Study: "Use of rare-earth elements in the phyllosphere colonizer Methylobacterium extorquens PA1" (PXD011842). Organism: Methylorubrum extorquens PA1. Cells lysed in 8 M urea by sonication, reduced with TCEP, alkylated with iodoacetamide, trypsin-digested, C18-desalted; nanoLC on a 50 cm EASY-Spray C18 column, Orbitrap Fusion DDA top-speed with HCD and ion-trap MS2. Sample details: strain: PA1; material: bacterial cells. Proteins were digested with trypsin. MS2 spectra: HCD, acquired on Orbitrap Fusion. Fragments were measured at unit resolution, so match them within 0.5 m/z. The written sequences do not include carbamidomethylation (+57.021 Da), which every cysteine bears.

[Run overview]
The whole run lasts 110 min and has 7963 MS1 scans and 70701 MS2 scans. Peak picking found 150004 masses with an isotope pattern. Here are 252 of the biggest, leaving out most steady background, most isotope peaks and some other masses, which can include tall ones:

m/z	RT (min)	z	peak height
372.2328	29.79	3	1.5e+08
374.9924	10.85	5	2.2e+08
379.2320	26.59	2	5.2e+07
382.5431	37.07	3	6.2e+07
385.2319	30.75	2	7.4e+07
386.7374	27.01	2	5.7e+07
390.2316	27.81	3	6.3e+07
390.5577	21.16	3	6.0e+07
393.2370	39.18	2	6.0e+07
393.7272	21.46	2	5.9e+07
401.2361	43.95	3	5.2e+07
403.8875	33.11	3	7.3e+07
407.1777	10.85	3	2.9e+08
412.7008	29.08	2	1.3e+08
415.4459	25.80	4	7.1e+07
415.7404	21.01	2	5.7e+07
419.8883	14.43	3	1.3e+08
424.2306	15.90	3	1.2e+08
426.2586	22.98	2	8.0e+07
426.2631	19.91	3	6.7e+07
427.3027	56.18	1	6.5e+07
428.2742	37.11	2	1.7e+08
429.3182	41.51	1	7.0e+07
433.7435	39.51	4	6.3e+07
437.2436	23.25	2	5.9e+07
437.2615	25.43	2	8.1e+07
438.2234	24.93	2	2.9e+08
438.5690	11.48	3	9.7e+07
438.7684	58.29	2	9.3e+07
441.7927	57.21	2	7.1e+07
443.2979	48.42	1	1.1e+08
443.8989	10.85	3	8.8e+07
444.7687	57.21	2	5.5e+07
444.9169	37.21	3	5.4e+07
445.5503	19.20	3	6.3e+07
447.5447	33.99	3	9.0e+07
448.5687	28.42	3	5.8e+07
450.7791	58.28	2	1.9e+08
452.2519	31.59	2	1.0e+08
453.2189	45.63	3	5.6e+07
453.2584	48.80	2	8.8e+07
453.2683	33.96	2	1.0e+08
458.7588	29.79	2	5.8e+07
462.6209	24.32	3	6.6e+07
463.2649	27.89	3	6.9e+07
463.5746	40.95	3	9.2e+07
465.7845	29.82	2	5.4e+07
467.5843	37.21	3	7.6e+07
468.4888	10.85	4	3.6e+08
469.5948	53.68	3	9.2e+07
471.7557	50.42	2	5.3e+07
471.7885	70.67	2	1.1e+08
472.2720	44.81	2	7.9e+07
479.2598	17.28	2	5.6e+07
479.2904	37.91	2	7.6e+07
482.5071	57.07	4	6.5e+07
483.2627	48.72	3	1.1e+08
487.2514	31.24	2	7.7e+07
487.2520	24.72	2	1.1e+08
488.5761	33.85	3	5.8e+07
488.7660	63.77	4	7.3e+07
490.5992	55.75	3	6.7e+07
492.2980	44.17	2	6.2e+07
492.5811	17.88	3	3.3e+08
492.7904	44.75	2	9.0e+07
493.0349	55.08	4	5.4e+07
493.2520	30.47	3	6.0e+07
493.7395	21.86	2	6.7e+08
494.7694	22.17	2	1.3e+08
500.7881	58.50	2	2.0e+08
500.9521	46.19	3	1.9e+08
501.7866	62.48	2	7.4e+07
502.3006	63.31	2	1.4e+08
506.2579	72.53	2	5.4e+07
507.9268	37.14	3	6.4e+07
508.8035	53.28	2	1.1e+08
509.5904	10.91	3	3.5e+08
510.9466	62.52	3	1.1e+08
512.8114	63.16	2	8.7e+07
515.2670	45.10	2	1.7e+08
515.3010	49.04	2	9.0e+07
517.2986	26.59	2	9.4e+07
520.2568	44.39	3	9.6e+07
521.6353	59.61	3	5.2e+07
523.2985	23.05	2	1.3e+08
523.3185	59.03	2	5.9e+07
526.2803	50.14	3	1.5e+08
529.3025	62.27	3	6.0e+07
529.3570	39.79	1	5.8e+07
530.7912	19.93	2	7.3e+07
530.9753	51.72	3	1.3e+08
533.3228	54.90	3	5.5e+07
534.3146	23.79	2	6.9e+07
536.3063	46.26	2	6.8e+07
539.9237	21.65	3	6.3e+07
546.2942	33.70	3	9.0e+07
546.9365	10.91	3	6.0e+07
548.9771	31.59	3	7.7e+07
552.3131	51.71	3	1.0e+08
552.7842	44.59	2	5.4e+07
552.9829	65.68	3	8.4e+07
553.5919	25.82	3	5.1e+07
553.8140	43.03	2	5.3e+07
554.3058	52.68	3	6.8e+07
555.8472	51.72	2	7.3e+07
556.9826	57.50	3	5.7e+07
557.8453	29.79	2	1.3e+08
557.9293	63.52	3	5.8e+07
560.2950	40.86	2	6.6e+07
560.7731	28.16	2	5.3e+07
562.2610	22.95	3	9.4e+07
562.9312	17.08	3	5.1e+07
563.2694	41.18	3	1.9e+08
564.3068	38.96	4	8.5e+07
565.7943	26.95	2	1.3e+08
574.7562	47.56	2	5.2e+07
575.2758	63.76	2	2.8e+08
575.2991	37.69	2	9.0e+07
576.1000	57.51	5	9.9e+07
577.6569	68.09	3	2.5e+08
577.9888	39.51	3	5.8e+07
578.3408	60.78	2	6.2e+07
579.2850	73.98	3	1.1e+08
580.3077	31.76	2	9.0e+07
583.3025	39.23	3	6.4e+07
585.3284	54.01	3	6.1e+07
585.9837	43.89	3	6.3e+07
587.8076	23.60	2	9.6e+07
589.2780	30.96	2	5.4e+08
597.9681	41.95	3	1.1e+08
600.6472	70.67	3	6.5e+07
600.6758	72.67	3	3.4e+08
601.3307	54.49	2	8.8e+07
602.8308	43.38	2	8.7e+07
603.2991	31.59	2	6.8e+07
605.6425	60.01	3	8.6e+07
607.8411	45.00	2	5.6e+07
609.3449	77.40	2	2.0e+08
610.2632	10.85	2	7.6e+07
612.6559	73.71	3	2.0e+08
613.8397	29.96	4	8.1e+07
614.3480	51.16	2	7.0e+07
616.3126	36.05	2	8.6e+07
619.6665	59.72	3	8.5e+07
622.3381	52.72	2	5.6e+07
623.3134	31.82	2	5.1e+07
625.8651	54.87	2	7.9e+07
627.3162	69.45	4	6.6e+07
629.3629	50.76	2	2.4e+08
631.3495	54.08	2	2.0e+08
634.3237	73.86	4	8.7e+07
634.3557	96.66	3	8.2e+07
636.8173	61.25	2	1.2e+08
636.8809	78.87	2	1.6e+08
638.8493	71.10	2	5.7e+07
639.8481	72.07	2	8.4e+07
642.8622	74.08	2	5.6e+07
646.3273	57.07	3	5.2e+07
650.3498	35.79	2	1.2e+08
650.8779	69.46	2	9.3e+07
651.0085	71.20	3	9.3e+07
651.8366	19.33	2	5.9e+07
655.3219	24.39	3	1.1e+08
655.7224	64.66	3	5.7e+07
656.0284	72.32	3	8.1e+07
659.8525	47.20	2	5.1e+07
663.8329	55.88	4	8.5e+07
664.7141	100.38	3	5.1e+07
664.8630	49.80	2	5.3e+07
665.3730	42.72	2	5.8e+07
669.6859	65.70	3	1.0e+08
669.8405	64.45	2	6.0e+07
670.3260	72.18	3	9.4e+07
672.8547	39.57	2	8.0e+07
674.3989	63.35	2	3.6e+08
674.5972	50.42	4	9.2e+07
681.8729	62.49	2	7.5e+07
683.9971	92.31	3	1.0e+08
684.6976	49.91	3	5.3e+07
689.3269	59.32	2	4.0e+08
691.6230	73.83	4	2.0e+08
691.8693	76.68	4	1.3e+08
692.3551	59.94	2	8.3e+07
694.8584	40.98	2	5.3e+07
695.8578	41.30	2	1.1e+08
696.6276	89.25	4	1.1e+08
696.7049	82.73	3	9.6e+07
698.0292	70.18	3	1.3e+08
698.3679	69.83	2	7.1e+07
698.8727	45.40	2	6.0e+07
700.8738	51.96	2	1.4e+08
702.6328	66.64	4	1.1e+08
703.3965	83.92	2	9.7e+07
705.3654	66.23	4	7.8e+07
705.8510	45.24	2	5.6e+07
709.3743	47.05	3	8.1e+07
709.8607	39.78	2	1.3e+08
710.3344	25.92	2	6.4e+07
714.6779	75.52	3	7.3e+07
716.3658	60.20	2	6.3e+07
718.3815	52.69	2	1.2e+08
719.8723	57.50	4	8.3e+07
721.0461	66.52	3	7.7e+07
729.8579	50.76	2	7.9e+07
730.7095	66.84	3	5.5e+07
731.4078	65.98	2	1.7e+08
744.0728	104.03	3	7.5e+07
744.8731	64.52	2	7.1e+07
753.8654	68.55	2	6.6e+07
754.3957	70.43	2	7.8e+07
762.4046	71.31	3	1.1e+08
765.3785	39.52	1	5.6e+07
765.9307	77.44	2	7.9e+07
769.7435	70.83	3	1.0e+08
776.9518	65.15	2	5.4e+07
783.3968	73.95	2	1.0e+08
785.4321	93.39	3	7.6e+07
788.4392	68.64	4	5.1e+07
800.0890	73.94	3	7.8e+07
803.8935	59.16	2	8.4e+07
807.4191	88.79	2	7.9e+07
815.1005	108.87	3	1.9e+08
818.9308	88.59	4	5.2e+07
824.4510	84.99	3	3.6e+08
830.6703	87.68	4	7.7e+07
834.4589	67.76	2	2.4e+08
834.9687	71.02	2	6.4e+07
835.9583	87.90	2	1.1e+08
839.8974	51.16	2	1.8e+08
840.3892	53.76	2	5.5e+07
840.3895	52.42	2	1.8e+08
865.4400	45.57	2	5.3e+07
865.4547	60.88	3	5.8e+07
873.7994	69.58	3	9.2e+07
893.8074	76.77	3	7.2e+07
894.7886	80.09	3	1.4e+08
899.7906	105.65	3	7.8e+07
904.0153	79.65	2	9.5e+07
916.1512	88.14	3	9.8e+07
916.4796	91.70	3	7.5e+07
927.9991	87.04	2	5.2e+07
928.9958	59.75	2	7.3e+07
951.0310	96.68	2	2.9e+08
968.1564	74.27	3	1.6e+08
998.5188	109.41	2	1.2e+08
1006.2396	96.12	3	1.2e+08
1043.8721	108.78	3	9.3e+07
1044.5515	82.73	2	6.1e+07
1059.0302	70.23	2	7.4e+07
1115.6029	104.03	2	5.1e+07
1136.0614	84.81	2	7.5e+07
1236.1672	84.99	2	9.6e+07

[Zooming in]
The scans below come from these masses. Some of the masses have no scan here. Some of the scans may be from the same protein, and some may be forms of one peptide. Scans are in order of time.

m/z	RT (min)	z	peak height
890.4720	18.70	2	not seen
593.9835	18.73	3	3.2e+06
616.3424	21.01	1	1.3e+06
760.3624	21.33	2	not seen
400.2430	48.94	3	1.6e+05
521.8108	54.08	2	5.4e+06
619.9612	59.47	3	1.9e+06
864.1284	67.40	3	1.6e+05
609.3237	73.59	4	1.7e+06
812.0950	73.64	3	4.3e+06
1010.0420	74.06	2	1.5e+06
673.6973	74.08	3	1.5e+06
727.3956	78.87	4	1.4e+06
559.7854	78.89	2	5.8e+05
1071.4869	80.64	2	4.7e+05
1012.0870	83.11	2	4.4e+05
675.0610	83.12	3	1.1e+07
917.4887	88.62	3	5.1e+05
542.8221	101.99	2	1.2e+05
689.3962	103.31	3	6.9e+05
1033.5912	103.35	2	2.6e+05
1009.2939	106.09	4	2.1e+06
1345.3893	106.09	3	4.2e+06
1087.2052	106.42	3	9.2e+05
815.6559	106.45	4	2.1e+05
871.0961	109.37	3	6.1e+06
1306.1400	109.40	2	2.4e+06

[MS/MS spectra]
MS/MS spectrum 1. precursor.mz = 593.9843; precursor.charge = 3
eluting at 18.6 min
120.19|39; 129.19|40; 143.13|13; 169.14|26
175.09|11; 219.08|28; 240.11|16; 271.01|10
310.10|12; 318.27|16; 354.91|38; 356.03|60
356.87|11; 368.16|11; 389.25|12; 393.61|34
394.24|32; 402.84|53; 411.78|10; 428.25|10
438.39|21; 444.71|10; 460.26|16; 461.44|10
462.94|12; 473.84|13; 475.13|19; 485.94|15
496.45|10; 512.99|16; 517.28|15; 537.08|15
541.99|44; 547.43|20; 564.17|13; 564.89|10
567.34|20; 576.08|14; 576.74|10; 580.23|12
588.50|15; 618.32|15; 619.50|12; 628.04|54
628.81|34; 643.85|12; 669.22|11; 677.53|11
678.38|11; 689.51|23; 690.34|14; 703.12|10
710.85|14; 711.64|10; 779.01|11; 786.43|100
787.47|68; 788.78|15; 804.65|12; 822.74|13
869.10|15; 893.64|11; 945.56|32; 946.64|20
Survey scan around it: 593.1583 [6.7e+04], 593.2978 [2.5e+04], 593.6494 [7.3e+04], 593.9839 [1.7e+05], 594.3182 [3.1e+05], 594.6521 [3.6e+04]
Ranking: {"AAAKPGAPASATPAASPSTR": "99%"}
Labelled peaks:
175.09: y1
460.26: y4
547.43: y5
618.32: y6
689.51: y7
786.43: y8
143.13: b2
567.34: b7
411.78: b10(2+)
402.84: b10-18(2+)
438.39: b11-18(2+)

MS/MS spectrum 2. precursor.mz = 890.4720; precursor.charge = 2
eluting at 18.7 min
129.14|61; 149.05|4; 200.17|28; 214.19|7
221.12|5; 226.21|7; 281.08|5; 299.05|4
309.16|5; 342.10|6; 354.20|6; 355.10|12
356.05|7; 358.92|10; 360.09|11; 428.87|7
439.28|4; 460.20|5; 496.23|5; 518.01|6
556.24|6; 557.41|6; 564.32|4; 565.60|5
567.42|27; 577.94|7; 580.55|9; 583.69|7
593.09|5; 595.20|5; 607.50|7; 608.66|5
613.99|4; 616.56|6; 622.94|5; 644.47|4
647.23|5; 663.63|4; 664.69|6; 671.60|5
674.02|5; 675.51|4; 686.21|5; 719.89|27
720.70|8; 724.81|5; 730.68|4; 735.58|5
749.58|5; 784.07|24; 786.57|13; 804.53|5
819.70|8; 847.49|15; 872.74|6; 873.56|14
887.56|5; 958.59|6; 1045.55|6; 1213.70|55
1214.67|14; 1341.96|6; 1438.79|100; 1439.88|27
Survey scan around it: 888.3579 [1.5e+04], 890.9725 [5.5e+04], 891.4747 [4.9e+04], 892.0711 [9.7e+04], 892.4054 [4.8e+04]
Same neutral mass as scan 1, at another charge and at about the same time. Recurring here: scan 1's b7, y4 and y8.
Ranking: {"AAAKPGAPASATPAASPSTR": "99%"}
Labelled peaks:
460.20: y4
786.57: y8
887.56: y9
958.59: y10
1045.55: y11
1213.70: y13
607.50: y13(2+)
1438.79: y16
719.89: y16(2+)
784.07: y17(2+)
819.70: y18(2+)
214.19: b3
439.28: b5
496.23: b6
567.42: b7
735.58: b9
804.53: b10-18
1214.67: y13 isotope
1439.88: y16 isotope

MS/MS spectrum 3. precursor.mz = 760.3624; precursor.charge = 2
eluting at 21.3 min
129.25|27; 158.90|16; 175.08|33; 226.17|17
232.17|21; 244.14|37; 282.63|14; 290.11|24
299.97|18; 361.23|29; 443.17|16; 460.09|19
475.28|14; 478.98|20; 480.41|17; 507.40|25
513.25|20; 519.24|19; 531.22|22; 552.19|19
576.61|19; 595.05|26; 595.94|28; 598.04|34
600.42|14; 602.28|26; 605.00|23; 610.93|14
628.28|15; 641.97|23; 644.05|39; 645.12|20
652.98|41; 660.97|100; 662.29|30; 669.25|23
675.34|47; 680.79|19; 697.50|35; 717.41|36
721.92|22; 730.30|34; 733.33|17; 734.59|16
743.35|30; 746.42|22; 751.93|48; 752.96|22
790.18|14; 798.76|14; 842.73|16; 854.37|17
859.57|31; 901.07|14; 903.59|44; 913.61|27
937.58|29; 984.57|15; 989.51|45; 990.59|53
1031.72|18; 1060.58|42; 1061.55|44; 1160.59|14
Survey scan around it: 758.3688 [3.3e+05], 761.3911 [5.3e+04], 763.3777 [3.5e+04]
Ranking: {"SEDKAMQQQIEGR": "99%"}
Labelled peaks:
175.08: y1
232.17: y2
361.23: y3
602.28: y5
730.30: y6
989.51: y8
1060.58: y9
595.05: y10(2+)
460.09: b4
531.22: b5
662.29: b6
443.17: b4-17
513.25: b5-18

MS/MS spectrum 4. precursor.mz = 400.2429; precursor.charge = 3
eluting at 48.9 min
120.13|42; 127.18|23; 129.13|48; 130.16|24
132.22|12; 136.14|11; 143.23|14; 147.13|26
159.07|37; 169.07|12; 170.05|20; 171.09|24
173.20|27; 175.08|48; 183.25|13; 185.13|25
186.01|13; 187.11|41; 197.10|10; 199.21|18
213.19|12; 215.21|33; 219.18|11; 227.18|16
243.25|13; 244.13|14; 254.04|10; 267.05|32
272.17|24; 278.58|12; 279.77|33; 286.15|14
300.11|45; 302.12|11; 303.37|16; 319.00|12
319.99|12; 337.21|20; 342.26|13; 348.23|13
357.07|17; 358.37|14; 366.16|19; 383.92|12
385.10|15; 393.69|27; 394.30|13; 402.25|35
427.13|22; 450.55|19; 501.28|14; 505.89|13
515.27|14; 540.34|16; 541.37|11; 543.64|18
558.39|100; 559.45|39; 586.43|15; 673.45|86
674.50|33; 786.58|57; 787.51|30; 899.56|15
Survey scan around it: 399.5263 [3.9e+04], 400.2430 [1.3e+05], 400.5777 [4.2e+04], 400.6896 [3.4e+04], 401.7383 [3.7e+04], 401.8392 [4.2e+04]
Ranking: {"IGEILN[Deamidated]GVVKR": "99%"}
Labelled peaks:
175.08: y1
402.25: y3
501.28: y4
558.39: y5
279.77: y5(2+)
187.11: y5(3+)
673.45: y6
337.21: y6(2+)
786.58: y7
393.69: y7(2+)
899.56: y8
450.55: y8(2+)
515.27: y9(2+)
543.64: y10(2+)
171.09: b2
300.11: b3
286.15: y2-17
272.17: a3
559.45: y5 isotope
674.50: y6 isotope
787.51: y7 isotope

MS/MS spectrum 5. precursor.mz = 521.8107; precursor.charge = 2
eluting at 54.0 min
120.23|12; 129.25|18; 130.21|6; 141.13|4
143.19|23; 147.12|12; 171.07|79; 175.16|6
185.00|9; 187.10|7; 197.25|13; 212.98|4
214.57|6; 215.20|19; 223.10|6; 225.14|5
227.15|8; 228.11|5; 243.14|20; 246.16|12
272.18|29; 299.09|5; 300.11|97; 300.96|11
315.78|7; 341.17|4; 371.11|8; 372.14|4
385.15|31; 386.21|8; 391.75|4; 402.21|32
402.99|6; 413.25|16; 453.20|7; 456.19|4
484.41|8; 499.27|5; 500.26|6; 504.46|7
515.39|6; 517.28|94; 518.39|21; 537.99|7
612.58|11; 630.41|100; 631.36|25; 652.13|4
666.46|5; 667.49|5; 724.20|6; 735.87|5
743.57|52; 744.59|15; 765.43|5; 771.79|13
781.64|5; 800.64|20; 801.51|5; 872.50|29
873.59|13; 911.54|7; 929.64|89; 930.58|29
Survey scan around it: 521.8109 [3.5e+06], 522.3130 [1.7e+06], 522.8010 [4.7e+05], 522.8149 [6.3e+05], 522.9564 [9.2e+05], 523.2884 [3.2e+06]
Against scan 4, this peptide measures about 156.10 Da lighter. Recurring here: scan 4's b2 and b3. Shifted by that mass, divided by the ion's charge: scan 4's y3 to 246.16 (y2 here), y5 to 402.21 (y4 here), y6 to 517.28 (y5 here), y7 to 630.41 (y6 here), y7(2+) to 315.78 (y6(2+) here).
Ranking: {"IGEILN[Deamidated]GVVK": "95%"}
Labelled peaks:
147.12: y1
246.16: y2
402.21: y4
517.28: y5
630.41: y6
315.78: y6(2+)
743.57: y7
872.50: y8
929.64: y9
171.07: b2
300.11: b3
413.25: b4
499.27: y5-18
500.26: y5-17
911.54: y9-18
143.19: a2
272.18: a3
385.15: a4 or y4-17
518.39: y5 isotope
631.36: y6 isotope
744.59: y7 isotope
873.59: y8 isotope
930.58: y9 isotope

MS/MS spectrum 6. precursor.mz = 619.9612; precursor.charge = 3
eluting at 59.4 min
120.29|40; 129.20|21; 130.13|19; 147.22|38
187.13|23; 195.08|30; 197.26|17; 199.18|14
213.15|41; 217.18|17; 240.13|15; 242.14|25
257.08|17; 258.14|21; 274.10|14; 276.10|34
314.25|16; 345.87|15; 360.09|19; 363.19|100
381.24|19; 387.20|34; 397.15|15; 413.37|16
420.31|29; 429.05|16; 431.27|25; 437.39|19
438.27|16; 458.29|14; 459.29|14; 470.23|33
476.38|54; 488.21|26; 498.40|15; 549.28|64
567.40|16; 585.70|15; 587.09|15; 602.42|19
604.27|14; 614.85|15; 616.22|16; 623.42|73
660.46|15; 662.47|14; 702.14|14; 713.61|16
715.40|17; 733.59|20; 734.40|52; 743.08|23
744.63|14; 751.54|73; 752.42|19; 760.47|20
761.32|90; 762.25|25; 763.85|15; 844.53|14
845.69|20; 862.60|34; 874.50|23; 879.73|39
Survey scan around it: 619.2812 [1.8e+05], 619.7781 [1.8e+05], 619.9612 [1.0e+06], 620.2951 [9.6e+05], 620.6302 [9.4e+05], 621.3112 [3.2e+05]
Ranking: unknown

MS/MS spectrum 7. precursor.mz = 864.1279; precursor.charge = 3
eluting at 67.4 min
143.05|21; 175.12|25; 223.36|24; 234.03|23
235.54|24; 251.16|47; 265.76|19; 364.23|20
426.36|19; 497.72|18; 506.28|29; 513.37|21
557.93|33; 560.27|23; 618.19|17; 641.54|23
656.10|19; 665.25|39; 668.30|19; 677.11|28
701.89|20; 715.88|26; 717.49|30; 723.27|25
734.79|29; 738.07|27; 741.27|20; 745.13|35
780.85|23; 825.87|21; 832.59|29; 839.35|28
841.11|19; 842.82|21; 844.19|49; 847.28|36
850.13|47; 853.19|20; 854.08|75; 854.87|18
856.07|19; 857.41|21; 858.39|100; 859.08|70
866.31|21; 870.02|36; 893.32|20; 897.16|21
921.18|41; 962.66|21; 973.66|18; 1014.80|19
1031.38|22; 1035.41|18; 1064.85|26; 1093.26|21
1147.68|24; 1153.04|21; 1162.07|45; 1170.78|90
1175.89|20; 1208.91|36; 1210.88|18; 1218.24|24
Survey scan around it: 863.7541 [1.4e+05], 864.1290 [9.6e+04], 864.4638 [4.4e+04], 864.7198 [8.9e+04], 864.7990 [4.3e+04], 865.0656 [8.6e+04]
Ranking: {"HLLVVDQVENDAREITLDQARR": "98%"}
Labelled peaks:
175.12: y1
859.08: y7
665.25: y11(2+)
844.19: y14(2+)
893.32: y15(2+)
1014.80: y17(2+)
1064.85: y18(2+)
1170.78: y20(2+)
780.85: y20(3+)
251.16: b2
677.11: b6
745.13: b13(2+)
866.31: b15(2+)
973.66: b17(2+)
1208.91: b21(2+)
741.27: y6-17
857.41: b15-18(2+)

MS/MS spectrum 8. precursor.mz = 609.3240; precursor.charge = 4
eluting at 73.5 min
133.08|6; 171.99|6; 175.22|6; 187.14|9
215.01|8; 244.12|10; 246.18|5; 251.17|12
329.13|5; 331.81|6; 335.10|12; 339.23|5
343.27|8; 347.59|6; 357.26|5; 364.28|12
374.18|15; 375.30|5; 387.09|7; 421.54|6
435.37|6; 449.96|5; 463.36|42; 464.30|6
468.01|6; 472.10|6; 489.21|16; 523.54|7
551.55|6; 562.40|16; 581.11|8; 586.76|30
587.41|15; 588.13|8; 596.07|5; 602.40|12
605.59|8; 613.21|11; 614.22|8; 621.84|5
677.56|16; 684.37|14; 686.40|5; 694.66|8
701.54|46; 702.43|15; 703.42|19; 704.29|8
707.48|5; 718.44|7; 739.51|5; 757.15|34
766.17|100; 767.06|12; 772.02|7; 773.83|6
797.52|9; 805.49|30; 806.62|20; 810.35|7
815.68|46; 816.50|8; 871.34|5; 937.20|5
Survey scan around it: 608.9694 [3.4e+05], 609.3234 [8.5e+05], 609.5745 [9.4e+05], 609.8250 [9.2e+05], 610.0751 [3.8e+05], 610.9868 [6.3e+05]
Compared with scan 7, the neutral mass is about 156.09 Da lighter. Shared peaks include that scan's b2, b6 and y1. Shifted by that mass, divided by the ion's charge: that scan's y7 to 703.42 (y6 here), y14(2+) to 766.17 (y13(2+) here), y15(2+) to 815.68 (y14(2+) here), y17(2+) to 937.20 (y16(2+) here).
Ranking: {"HLLVVDQVENDAREITLDQAR": "99%"}
Labelled peaks:
175.22: y1
246.18: y2
374.18: y3
489.21: y4
602.40: y5
703.42: y6
816.50: y7
701.54: y12(2+)
766.17: y13(2+)
815.68: y14(2+)
937.20: y16(2+)
251.17: b2
364.28: b3
463.36: b4
562.40: b5
677.56: b6
339.23: b6(2+)
805.49: b7
357.26: y3-17
686.40: y6-17
757.15: y13-18(2+)
435.37: a4
586.76: y10(2+) or y15(3+)
375.30: y3 isotope
464.30: b4 isotope
704.29: y6 isotope
806.62: b7 isotope

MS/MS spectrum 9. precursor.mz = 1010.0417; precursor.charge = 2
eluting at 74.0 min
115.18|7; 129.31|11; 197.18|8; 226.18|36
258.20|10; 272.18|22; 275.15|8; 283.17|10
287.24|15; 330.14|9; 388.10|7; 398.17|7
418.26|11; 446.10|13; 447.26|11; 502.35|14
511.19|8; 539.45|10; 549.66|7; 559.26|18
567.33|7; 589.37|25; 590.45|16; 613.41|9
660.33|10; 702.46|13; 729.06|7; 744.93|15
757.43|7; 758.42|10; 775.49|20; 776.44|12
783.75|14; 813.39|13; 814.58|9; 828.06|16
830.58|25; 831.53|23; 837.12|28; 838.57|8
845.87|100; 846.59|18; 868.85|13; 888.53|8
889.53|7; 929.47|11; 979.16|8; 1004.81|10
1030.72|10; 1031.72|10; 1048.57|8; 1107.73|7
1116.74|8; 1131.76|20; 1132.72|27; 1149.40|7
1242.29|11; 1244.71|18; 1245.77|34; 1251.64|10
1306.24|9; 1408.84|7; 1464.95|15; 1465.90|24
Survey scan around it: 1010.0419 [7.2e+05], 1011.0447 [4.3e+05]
Ranking: {"ITDPQGYLTTVQLSNLQK": "99%"}
Labelled peaks:
275.15: y2
502.35: y4
589.37: y5
702.46: y6
830.58: y7
1030.72: y9
1131.76: y10
1244.71: y11
1464.95: y13
845.87: y15(2+)
330.14: b3
775.49: b7
888.53: b8
258.20: y2-17
197.18: b2-18
757.43: b7-18
758.42: b7-17
776.44: b7 isotope

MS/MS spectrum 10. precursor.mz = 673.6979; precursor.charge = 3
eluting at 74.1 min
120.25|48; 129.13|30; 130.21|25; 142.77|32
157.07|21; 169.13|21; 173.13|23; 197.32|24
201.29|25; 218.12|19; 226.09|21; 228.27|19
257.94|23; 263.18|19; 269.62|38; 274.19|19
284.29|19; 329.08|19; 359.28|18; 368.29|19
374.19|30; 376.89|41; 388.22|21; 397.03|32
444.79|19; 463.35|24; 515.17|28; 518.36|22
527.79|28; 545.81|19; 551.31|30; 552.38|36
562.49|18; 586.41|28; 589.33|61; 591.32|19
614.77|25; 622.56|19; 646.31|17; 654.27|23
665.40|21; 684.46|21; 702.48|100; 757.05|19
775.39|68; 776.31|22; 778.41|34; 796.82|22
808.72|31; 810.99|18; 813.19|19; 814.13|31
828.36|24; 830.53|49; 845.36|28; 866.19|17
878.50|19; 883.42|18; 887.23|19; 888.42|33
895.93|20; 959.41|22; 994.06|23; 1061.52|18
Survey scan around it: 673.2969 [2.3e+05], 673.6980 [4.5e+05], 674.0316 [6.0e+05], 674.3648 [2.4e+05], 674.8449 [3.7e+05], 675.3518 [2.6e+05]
The same neutral mass as scan 9, in a different charge state and at about the same time. Shared peaks include scan 9's b7, b8, y5, y6 and y7.
Ranking: {"ITDPQGYLTTVQLSNLQK": "90%"}
Labelled peaks:
388.22: y3
589.33: y5
702.48: y6
830.53: y7
796.82: y14(2+)
845.36: y15(2+)
775.39: b7
888.42: b8
545.81: b10(2+)
129.13: y1-18
684.46: y6-18
586.41: b11-18(2+)
776.31: b7 isotope

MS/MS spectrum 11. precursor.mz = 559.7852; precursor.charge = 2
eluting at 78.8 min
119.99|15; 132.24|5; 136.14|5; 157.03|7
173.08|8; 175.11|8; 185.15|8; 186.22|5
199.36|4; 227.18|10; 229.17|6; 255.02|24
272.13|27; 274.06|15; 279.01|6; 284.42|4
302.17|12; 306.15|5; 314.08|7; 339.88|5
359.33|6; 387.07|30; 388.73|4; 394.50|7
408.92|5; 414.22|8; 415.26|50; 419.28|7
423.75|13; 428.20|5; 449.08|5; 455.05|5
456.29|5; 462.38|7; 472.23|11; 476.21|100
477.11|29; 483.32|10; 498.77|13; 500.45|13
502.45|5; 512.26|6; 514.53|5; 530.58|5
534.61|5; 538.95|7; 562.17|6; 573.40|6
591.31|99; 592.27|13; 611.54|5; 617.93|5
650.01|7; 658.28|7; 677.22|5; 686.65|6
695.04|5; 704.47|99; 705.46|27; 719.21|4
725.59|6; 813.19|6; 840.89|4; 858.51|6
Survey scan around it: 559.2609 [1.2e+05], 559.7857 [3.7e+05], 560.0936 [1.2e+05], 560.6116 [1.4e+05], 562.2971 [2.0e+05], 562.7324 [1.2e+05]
Ranking: no confident match

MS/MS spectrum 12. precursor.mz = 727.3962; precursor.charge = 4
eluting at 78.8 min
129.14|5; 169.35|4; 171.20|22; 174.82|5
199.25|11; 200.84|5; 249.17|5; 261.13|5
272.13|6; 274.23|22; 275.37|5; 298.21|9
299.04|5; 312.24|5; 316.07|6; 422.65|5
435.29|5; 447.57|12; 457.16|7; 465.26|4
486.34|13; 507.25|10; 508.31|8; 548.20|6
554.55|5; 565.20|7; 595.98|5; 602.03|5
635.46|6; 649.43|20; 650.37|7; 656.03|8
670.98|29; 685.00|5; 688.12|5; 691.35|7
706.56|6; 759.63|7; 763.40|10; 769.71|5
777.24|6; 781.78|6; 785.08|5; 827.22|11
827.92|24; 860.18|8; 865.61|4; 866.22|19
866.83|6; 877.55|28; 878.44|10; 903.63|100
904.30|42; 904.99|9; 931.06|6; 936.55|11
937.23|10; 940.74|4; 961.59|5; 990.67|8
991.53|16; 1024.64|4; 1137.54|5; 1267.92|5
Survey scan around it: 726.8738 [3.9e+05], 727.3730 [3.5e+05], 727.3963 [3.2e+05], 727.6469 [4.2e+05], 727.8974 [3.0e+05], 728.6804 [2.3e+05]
Ranking: {"VVLDEEADRIEVVVPDDQLSLAIGRR": "90%"}
Labelled peaks:
507.25: y9(2+)
670.98: y12(2+)
940.74: y17(2+)
866.22: y23(3+)
903.63: y24(3+)
936.55: y25(3+)
199.25: b2
312.24: b3
635.46: b11(2+)
171.20: a2

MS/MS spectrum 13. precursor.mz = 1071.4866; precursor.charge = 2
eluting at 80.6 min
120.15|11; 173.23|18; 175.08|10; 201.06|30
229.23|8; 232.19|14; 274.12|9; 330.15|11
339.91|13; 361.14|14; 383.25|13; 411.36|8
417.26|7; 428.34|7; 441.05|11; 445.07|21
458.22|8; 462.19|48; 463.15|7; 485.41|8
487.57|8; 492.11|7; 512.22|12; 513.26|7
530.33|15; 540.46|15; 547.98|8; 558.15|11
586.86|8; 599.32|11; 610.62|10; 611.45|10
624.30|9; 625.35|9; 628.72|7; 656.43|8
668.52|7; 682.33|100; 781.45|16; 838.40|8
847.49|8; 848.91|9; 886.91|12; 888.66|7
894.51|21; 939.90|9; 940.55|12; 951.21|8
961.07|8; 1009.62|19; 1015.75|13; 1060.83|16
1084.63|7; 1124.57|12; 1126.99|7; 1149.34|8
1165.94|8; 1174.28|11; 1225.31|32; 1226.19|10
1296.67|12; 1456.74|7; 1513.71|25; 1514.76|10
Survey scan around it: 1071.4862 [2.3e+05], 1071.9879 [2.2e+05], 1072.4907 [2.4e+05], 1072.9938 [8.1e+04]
Ranking: {"TVEDLAGCATDDLVGYTEGR": "99%"}
Labelled peaks:
175.08: y1
232.19: y2
361.14: y3
462.19: y4
625.35: y5
682.33: y6
781.45: y7
894.51: y8
1009.62: y9
1124.57: y10
1296.67: y12
1456.74: y13
1513.71: y14
201.06: b2
330.15: b3
558.15: b5
668.52: b7-18
173.23: a2
417.26: a4
530.33: a5
463.15: y4 isotope
1514.76: y14 isotope

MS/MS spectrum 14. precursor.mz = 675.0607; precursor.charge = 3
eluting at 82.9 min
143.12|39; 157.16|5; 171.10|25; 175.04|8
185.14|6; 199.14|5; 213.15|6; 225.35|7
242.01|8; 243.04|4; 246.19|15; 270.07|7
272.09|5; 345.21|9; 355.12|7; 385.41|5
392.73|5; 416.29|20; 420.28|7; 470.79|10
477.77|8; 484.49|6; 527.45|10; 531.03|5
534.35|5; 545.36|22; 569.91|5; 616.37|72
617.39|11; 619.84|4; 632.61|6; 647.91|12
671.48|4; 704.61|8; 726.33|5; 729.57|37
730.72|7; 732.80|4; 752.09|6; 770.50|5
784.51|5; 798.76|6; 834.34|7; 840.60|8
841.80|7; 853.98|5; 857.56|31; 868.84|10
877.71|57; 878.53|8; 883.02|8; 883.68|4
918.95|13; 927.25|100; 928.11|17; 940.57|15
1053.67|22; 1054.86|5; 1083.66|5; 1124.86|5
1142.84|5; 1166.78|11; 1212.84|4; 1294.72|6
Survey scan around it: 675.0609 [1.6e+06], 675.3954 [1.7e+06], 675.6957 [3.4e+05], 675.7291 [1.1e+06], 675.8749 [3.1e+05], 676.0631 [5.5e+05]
Ranking: {"AVVSANRLELLQIAEAVAR": "99%"}
Labelled peaks:
175.04: y1
246.19: y2
345.21: y3
416.29: y4
545.36: y5
616.37: y6
729.57: y7
857.56: y8
1083.66: y10
1212.84: y11
877.71: y16(2+)
927.25: y17(2+)
171.10: b2
940.57: b9
470.79: b9(2+)
1053.67: b10
527.45: b10(2+)
1166.78: b11
1294.72: b12
647.91: b12(2+)
704.61: b13(2+)
157.16: y1-18
143.12: a2
868.84: y16-18(2+) or y16-17(2+)
617.39: y6 isotope
730.72: y7 isotope
1054.86: b10 isotope

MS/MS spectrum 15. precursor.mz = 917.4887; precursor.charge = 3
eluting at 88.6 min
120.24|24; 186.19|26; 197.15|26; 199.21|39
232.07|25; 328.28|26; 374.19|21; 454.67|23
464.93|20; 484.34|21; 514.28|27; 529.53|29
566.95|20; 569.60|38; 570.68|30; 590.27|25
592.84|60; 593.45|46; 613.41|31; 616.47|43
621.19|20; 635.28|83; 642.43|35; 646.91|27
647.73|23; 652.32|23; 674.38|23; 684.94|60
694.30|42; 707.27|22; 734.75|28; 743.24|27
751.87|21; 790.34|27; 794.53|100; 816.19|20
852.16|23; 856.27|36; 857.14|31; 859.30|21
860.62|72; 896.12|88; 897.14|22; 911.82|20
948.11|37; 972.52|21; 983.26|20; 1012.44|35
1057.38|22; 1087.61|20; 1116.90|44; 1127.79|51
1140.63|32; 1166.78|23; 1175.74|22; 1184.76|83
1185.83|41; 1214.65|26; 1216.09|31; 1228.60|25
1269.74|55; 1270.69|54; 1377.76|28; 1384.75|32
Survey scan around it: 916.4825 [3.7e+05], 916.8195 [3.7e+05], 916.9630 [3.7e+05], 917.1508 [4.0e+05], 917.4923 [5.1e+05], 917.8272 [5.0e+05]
Against scan 12, this peptide measures about 156.11 Da lighter. The peaks in common include scan 12's b2 and b11(2+). Moved by the same mass, divided by the ion's charge: that scan's y12(2+) to 592.84 (y11(2+) here).
Ranking: {"VVLDEEADRIEVVVPDDQLSLAIGR": "99%"}
Labelled peaks:
232.07: y2
529.53: y5
616.47: y6
972.52: y9
1087.61: y10
1184.76: y11
592.84: y11(2+)
642.43: y12(2+)
199.21: b2
514.28: b9(2+)
1140.63: b10
1269.74: b11
635.28: b11(2+)
684.94: b12(2+)
734.75: b13(2+)
328.28: y3-17
1166.78: y11-18
911.82: p-18(3+)
1185.83: y11 isotope
1270.69: b11 isotope

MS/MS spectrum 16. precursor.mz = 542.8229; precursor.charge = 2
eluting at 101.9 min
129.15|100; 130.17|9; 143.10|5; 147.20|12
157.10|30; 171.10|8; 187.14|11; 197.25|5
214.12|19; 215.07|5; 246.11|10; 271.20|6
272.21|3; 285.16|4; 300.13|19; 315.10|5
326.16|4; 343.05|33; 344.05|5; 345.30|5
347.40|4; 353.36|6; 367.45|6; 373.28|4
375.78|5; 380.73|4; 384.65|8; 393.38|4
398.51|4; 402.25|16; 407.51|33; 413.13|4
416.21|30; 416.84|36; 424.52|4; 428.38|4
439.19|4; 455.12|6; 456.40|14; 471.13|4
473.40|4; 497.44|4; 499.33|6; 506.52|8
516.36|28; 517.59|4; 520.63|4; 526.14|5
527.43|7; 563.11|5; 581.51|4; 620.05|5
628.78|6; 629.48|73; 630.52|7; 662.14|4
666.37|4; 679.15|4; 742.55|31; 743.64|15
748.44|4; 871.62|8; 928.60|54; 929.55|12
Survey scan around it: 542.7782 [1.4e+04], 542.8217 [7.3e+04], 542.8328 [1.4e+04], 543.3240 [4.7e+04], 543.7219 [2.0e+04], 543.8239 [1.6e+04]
Against scan 5, the neutral mass is about 42.02 Da heavier. Recurring here: scan 5's y1, y2 and y4.
Ranking: {"[Carbamyl]-IGEILNGVVK": "80%", "another sequence or form": "20%"}
Labelled peaks:
147.20: y1
246.11: y2
345.30: y3
402.25: y4
516.36: y5
629.48: y6
742.55: y7
871.62: y8
928.60: y9
157.10: b1
214.12: b2
343.05: b3
456.40: b4
499.33: y5-17
666.37: b6-17
129.15: a1
428.38: a4
630.52: y6 isotope
743.64: y7 isotope
929.55: y9 isotope

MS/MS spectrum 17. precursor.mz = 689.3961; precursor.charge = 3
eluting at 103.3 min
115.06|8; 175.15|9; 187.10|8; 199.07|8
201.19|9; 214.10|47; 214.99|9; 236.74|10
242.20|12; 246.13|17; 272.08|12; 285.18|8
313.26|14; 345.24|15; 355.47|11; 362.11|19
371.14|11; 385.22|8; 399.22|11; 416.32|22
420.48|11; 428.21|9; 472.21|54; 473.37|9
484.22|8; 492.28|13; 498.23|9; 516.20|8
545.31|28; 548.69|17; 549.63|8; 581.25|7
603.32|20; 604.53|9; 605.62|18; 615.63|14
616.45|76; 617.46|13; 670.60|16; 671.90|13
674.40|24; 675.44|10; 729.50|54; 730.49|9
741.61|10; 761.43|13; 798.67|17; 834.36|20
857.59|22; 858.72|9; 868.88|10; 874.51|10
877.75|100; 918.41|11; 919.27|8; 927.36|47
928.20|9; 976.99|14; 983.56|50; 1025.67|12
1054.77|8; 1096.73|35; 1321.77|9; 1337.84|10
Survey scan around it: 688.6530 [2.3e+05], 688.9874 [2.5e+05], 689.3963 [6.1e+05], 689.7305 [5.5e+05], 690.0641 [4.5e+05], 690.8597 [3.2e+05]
Compared with scan 14, this peptide measures about 43.01 Da heavier. Recurring here: that scan's y3, y4, y5, y6, y7, y8, y16(2+) and y17(2+). Moved by the same mass, divided by the ion's charge: that scan's b2 to 214.10, b9 to 983.56, b9(2+) to 492.28, b10 to 1096.73, b12 to 1337.84.
Ranking: {"[Carbamyl]-AVVSANRLELLQIAEAVAR": "85%", "another sequence or form": "15%"}
Labelled peaks:
175.15: y1
246.13: y2
345.24: y3
416.32: y4
545.31: y5
616.45: y6
729.50: y7
857.59: y8
741.61: y13(2+)
798.67: y14(2+)
834.36: y15(2+)
877.75: y16(2+)
927.36: y17(2+)
976.99: y18(2+)
115.06: b1
214.10: b2
313.26: b3
983.56: b9
492.28: b9(2+)
1096.73: b10
605.62: b11(2+)
1337.84: b12
761.43: b14(2+)
285.18: a3
617.46: y6 isotope
730.49: y7 isotope
858.72: y8 isotope

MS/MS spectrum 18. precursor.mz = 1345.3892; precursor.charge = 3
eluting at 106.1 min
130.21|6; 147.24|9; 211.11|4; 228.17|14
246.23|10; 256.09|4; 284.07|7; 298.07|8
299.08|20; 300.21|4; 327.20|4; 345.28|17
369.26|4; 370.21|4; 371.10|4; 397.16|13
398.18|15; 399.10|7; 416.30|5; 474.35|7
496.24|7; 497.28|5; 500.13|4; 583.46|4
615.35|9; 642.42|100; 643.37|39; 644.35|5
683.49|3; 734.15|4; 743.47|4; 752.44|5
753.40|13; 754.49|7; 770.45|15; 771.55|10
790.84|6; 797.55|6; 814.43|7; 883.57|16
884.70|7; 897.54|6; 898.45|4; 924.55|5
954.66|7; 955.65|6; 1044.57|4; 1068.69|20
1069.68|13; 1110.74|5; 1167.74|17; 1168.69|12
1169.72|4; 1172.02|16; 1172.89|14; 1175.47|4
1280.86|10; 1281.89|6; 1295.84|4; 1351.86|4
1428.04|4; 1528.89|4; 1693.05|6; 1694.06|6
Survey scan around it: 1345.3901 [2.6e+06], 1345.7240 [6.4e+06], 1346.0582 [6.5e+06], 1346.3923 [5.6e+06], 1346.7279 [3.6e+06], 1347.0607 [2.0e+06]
Ranking: {"VQAVVGELQGEKIDIIPWSEDQATFIVNALQPAEVVK": "99%"}
Labelled peaks:
147.24: y1
246.23: y2
345.28: y3
474.35: y4
642.42: y6
770.45: y7
883.57: y8
954.66: y9
1068.69: y10
1167.74: y11
1280.86: y12
1528.89: y14
1172.02: y21(2+)
228.17: b2
299.08: b3
398.18: b4
683.49: b7
924.55: b9
1110.74: b11
1351.86: b13
734.15: b14(2+)
1693.05: b16
130.21: y1-17
327.20: y3-18
752.44: y7-18
753.40: y7-17
211.11: b2-17
643.37: y6 isotope
754.49: y7-17 isotope
884.70: y8 isotope
1069.68: y10 isotope
1168.69: y11 isotope
1281.89: y12 isotope
1694.06: b16 isotope

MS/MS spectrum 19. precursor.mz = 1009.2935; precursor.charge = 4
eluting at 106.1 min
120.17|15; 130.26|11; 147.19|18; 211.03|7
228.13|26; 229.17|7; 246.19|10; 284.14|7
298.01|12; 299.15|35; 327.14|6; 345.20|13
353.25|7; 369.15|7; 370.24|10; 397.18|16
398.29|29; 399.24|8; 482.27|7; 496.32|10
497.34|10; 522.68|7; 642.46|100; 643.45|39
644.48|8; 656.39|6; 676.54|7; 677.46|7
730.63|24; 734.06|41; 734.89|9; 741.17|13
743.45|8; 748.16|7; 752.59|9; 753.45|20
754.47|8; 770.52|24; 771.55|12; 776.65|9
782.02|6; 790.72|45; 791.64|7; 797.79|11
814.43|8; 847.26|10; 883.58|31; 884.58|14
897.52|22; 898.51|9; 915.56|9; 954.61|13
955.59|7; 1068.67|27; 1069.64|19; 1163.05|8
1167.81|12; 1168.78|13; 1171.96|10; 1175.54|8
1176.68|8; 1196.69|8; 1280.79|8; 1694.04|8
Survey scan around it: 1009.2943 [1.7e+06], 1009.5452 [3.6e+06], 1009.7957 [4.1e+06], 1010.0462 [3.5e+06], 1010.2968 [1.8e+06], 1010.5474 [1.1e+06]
The same neutral mass as scan 18, in a different charge state and at about the same time. Recurring here: scan 18's y6, y7, y8, y9, y10, y11, y12 and y21(2+).
Ranking: {"VQAVVGELQGEKIDIIPWSEDQATFIVNALQPAEVVK": "99%"}
Labelled peaks:
147.19: y1
246.19: y2
345.20: y3
642.46: y6
770.52: y7
883.58: y8
954.61: y9
1068.67: y10
1167.81: y11
1280.79: y12
1171.96: y21(2+)
228.13: b2
299.15: b3
398.29: b4
497.34: b5
676.54: b13(2+)
734.06: b14(2+)
790.72: b15(2+)
847.26: b16(2+)
753.45: y7-17
370.24: a4
120.17: immonium F
399.24: b4 isotope
643.45: y6 isotope
754.47: y7-17 isotope
771.55: y7 isotope
884.58: y8 isotope
955.59: y9 isotope
1069.64: y10 isotope

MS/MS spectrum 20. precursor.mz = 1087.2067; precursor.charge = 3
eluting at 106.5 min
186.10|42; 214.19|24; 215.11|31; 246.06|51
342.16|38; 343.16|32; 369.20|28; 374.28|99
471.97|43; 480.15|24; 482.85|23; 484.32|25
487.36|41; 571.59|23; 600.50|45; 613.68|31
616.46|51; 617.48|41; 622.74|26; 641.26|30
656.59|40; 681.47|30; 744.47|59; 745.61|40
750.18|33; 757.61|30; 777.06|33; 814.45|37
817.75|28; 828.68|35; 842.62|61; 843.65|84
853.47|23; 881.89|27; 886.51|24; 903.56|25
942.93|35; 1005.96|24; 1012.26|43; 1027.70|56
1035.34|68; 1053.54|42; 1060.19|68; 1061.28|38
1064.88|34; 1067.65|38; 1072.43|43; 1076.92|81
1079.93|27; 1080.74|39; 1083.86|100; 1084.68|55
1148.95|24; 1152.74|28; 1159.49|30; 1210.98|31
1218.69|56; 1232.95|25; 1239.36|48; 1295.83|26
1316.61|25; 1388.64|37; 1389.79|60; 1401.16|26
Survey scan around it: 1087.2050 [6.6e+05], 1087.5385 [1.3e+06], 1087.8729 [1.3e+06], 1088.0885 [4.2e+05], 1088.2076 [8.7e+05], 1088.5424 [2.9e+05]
Ranking: {"NVEEIAFVDVAELSNIQGLDEETGAEIQAR": "90%"}
Labelled peaks:
246.06: y2
374.28: y3
487.36: y4
616.46: y5
744.47: y7
1218.69: y11
1388.64: y13
1072.43: y20(2+)
214.19: b2
1316.61: b12
186.10: a2

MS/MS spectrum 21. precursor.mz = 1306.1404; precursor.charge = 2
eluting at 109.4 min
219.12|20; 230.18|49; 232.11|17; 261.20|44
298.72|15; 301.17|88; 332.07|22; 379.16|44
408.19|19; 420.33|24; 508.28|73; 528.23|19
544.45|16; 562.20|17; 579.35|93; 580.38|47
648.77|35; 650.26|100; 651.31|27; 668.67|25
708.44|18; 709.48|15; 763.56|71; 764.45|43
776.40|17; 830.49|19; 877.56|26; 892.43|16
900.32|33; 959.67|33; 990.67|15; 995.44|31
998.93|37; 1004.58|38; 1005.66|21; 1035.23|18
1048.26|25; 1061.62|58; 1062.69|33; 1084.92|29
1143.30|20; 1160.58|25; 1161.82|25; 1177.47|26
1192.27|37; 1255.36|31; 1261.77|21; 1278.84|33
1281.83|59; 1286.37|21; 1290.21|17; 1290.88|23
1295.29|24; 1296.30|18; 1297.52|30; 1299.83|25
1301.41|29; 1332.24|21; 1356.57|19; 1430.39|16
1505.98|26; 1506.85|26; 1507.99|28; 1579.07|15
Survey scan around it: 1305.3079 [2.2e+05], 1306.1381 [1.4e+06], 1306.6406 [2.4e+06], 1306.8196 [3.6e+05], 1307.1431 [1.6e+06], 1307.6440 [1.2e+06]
Ranking: {"TQAFMEALDVDETVGQLLAAEGFR": "99%"}
Labelled peaks:
379.16: y3
508.28: y4
579.35: y5
650.26: y6
763.56: y7
1004.58: y9
1061.62: y10
1160.58: y11
1261.77: y12
230.18: b2
301.17: b3
708.44: b6
892.43: b8
420.33: a4
562.20: b5-17 or y5-17
580.38: y5 isotope
651.31: y6 isotope
764.45: y7 isotope
1005.66: y9 isotope
1062.69: y10 isotope

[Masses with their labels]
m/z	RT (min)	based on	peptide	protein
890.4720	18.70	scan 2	AAAKPGAPASATPAASPSTR	Outer-membrane lipoprotein carrier protein LolA (A0AAX3WCF8)
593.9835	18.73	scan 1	AAAKPGAPASATPAASPSTR	Outer-membrane lipoprotein carrier protein LolA (A0AAX3WCF8)
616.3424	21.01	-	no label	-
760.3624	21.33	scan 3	SEDKAMQQQIEGR	Outer-membrane lipoprotein carrier protein LolA (A0AAX3WCF8)
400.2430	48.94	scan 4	IGEILN[Deamidated]GVVKR	nusA
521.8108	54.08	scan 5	IGEILN[Deamidated]GVVK	nusA
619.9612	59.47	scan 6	no label	-
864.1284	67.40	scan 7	HLLVVDQVENDAREITLDQARR	nusA
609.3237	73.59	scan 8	HLLVVDQVENDAREITLDQAR	nusA
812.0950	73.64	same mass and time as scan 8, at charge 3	HLLVVDQVENDAREITLDQAR	nusA
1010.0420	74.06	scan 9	ITDPQGYLTTVQLSNLQK	Outer-membrane lipoprotein carrier protein LolA (A0AAX3WCF8)
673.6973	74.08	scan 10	ITDPQGYLTTVQLSNLQK	Outer-membrane lipoprotein carrier protein LolA (A0AAX3WCF8)
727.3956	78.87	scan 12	VVLDEEADRIEVVVPDDQLSLAIGRR	nusA
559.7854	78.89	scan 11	no label	-
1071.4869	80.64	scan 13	TVEDLAGCATDDLVGYTEGR	nusA
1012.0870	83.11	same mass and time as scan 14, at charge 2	AVVSANRLELLQIAEAVAR	nusA
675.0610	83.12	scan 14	AVVSANRLELLQIAEAVAR	nusA
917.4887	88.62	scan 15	VVLDEEADRIEVVVPDDQLSLAIGR	nusA
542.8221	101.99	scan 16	[Carbamyl]-IGEILNGVVK (uncertain)	nusA, if the peptide is right
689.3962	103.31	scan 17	[Carbamyl]-AVVSANRLELLQIAEAVAR	nusA
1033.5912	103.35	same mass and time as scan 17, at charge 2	[Carbamyl]-AVVSANRLELLQIAEAVAR	nusA
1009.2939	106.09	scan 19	VQAVVGELQGEKIDIIPWSEDQATFIVNALQPAEVVK	nusA
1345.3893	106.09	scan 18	VQAVVGELQGEKIDIIPWSEDQATFIVNALQPAEVVK	nusA
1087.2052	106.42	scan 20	NVEEIAFVDVAELSNIQGLDEETGAEIQAR	nusA
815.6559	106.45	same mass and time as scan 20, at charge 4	NVEEIAFVDVAELSNIQGLDEETGAEIQAR	nusA
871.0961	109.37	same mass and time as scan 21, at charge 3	TQAFMEALDVDETVGQLLAAEGFR	nusA
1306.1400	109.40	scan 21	TQAFMEALDVDETVGQLLAAEGFR	nusA

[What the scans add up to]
- Scans 1, 2, 3, 9 and 10: 3 peptides of Outer-membrane lipoprotein carrier protein LolA (KEC54_22675, A0AAX3WCF8, Methylorubrum extorquens). These scans cover residues 91-110, 268-285 and 301-313 of its 315 residues.
- Scans 4, 5, 7, 8, 12, 13, 14, 15, 17, 18, 19, 20 and 21: 11 peptides of Transcription termination/antitermination protein NusA (nusA, A0A2N9AQV6, Methylorubrum extorquens). These scans cover residues 2-20, 67-88, 140-150, 264-326, 361-414 and 460-479 of its 545 residues. Scan 16 may belong here too.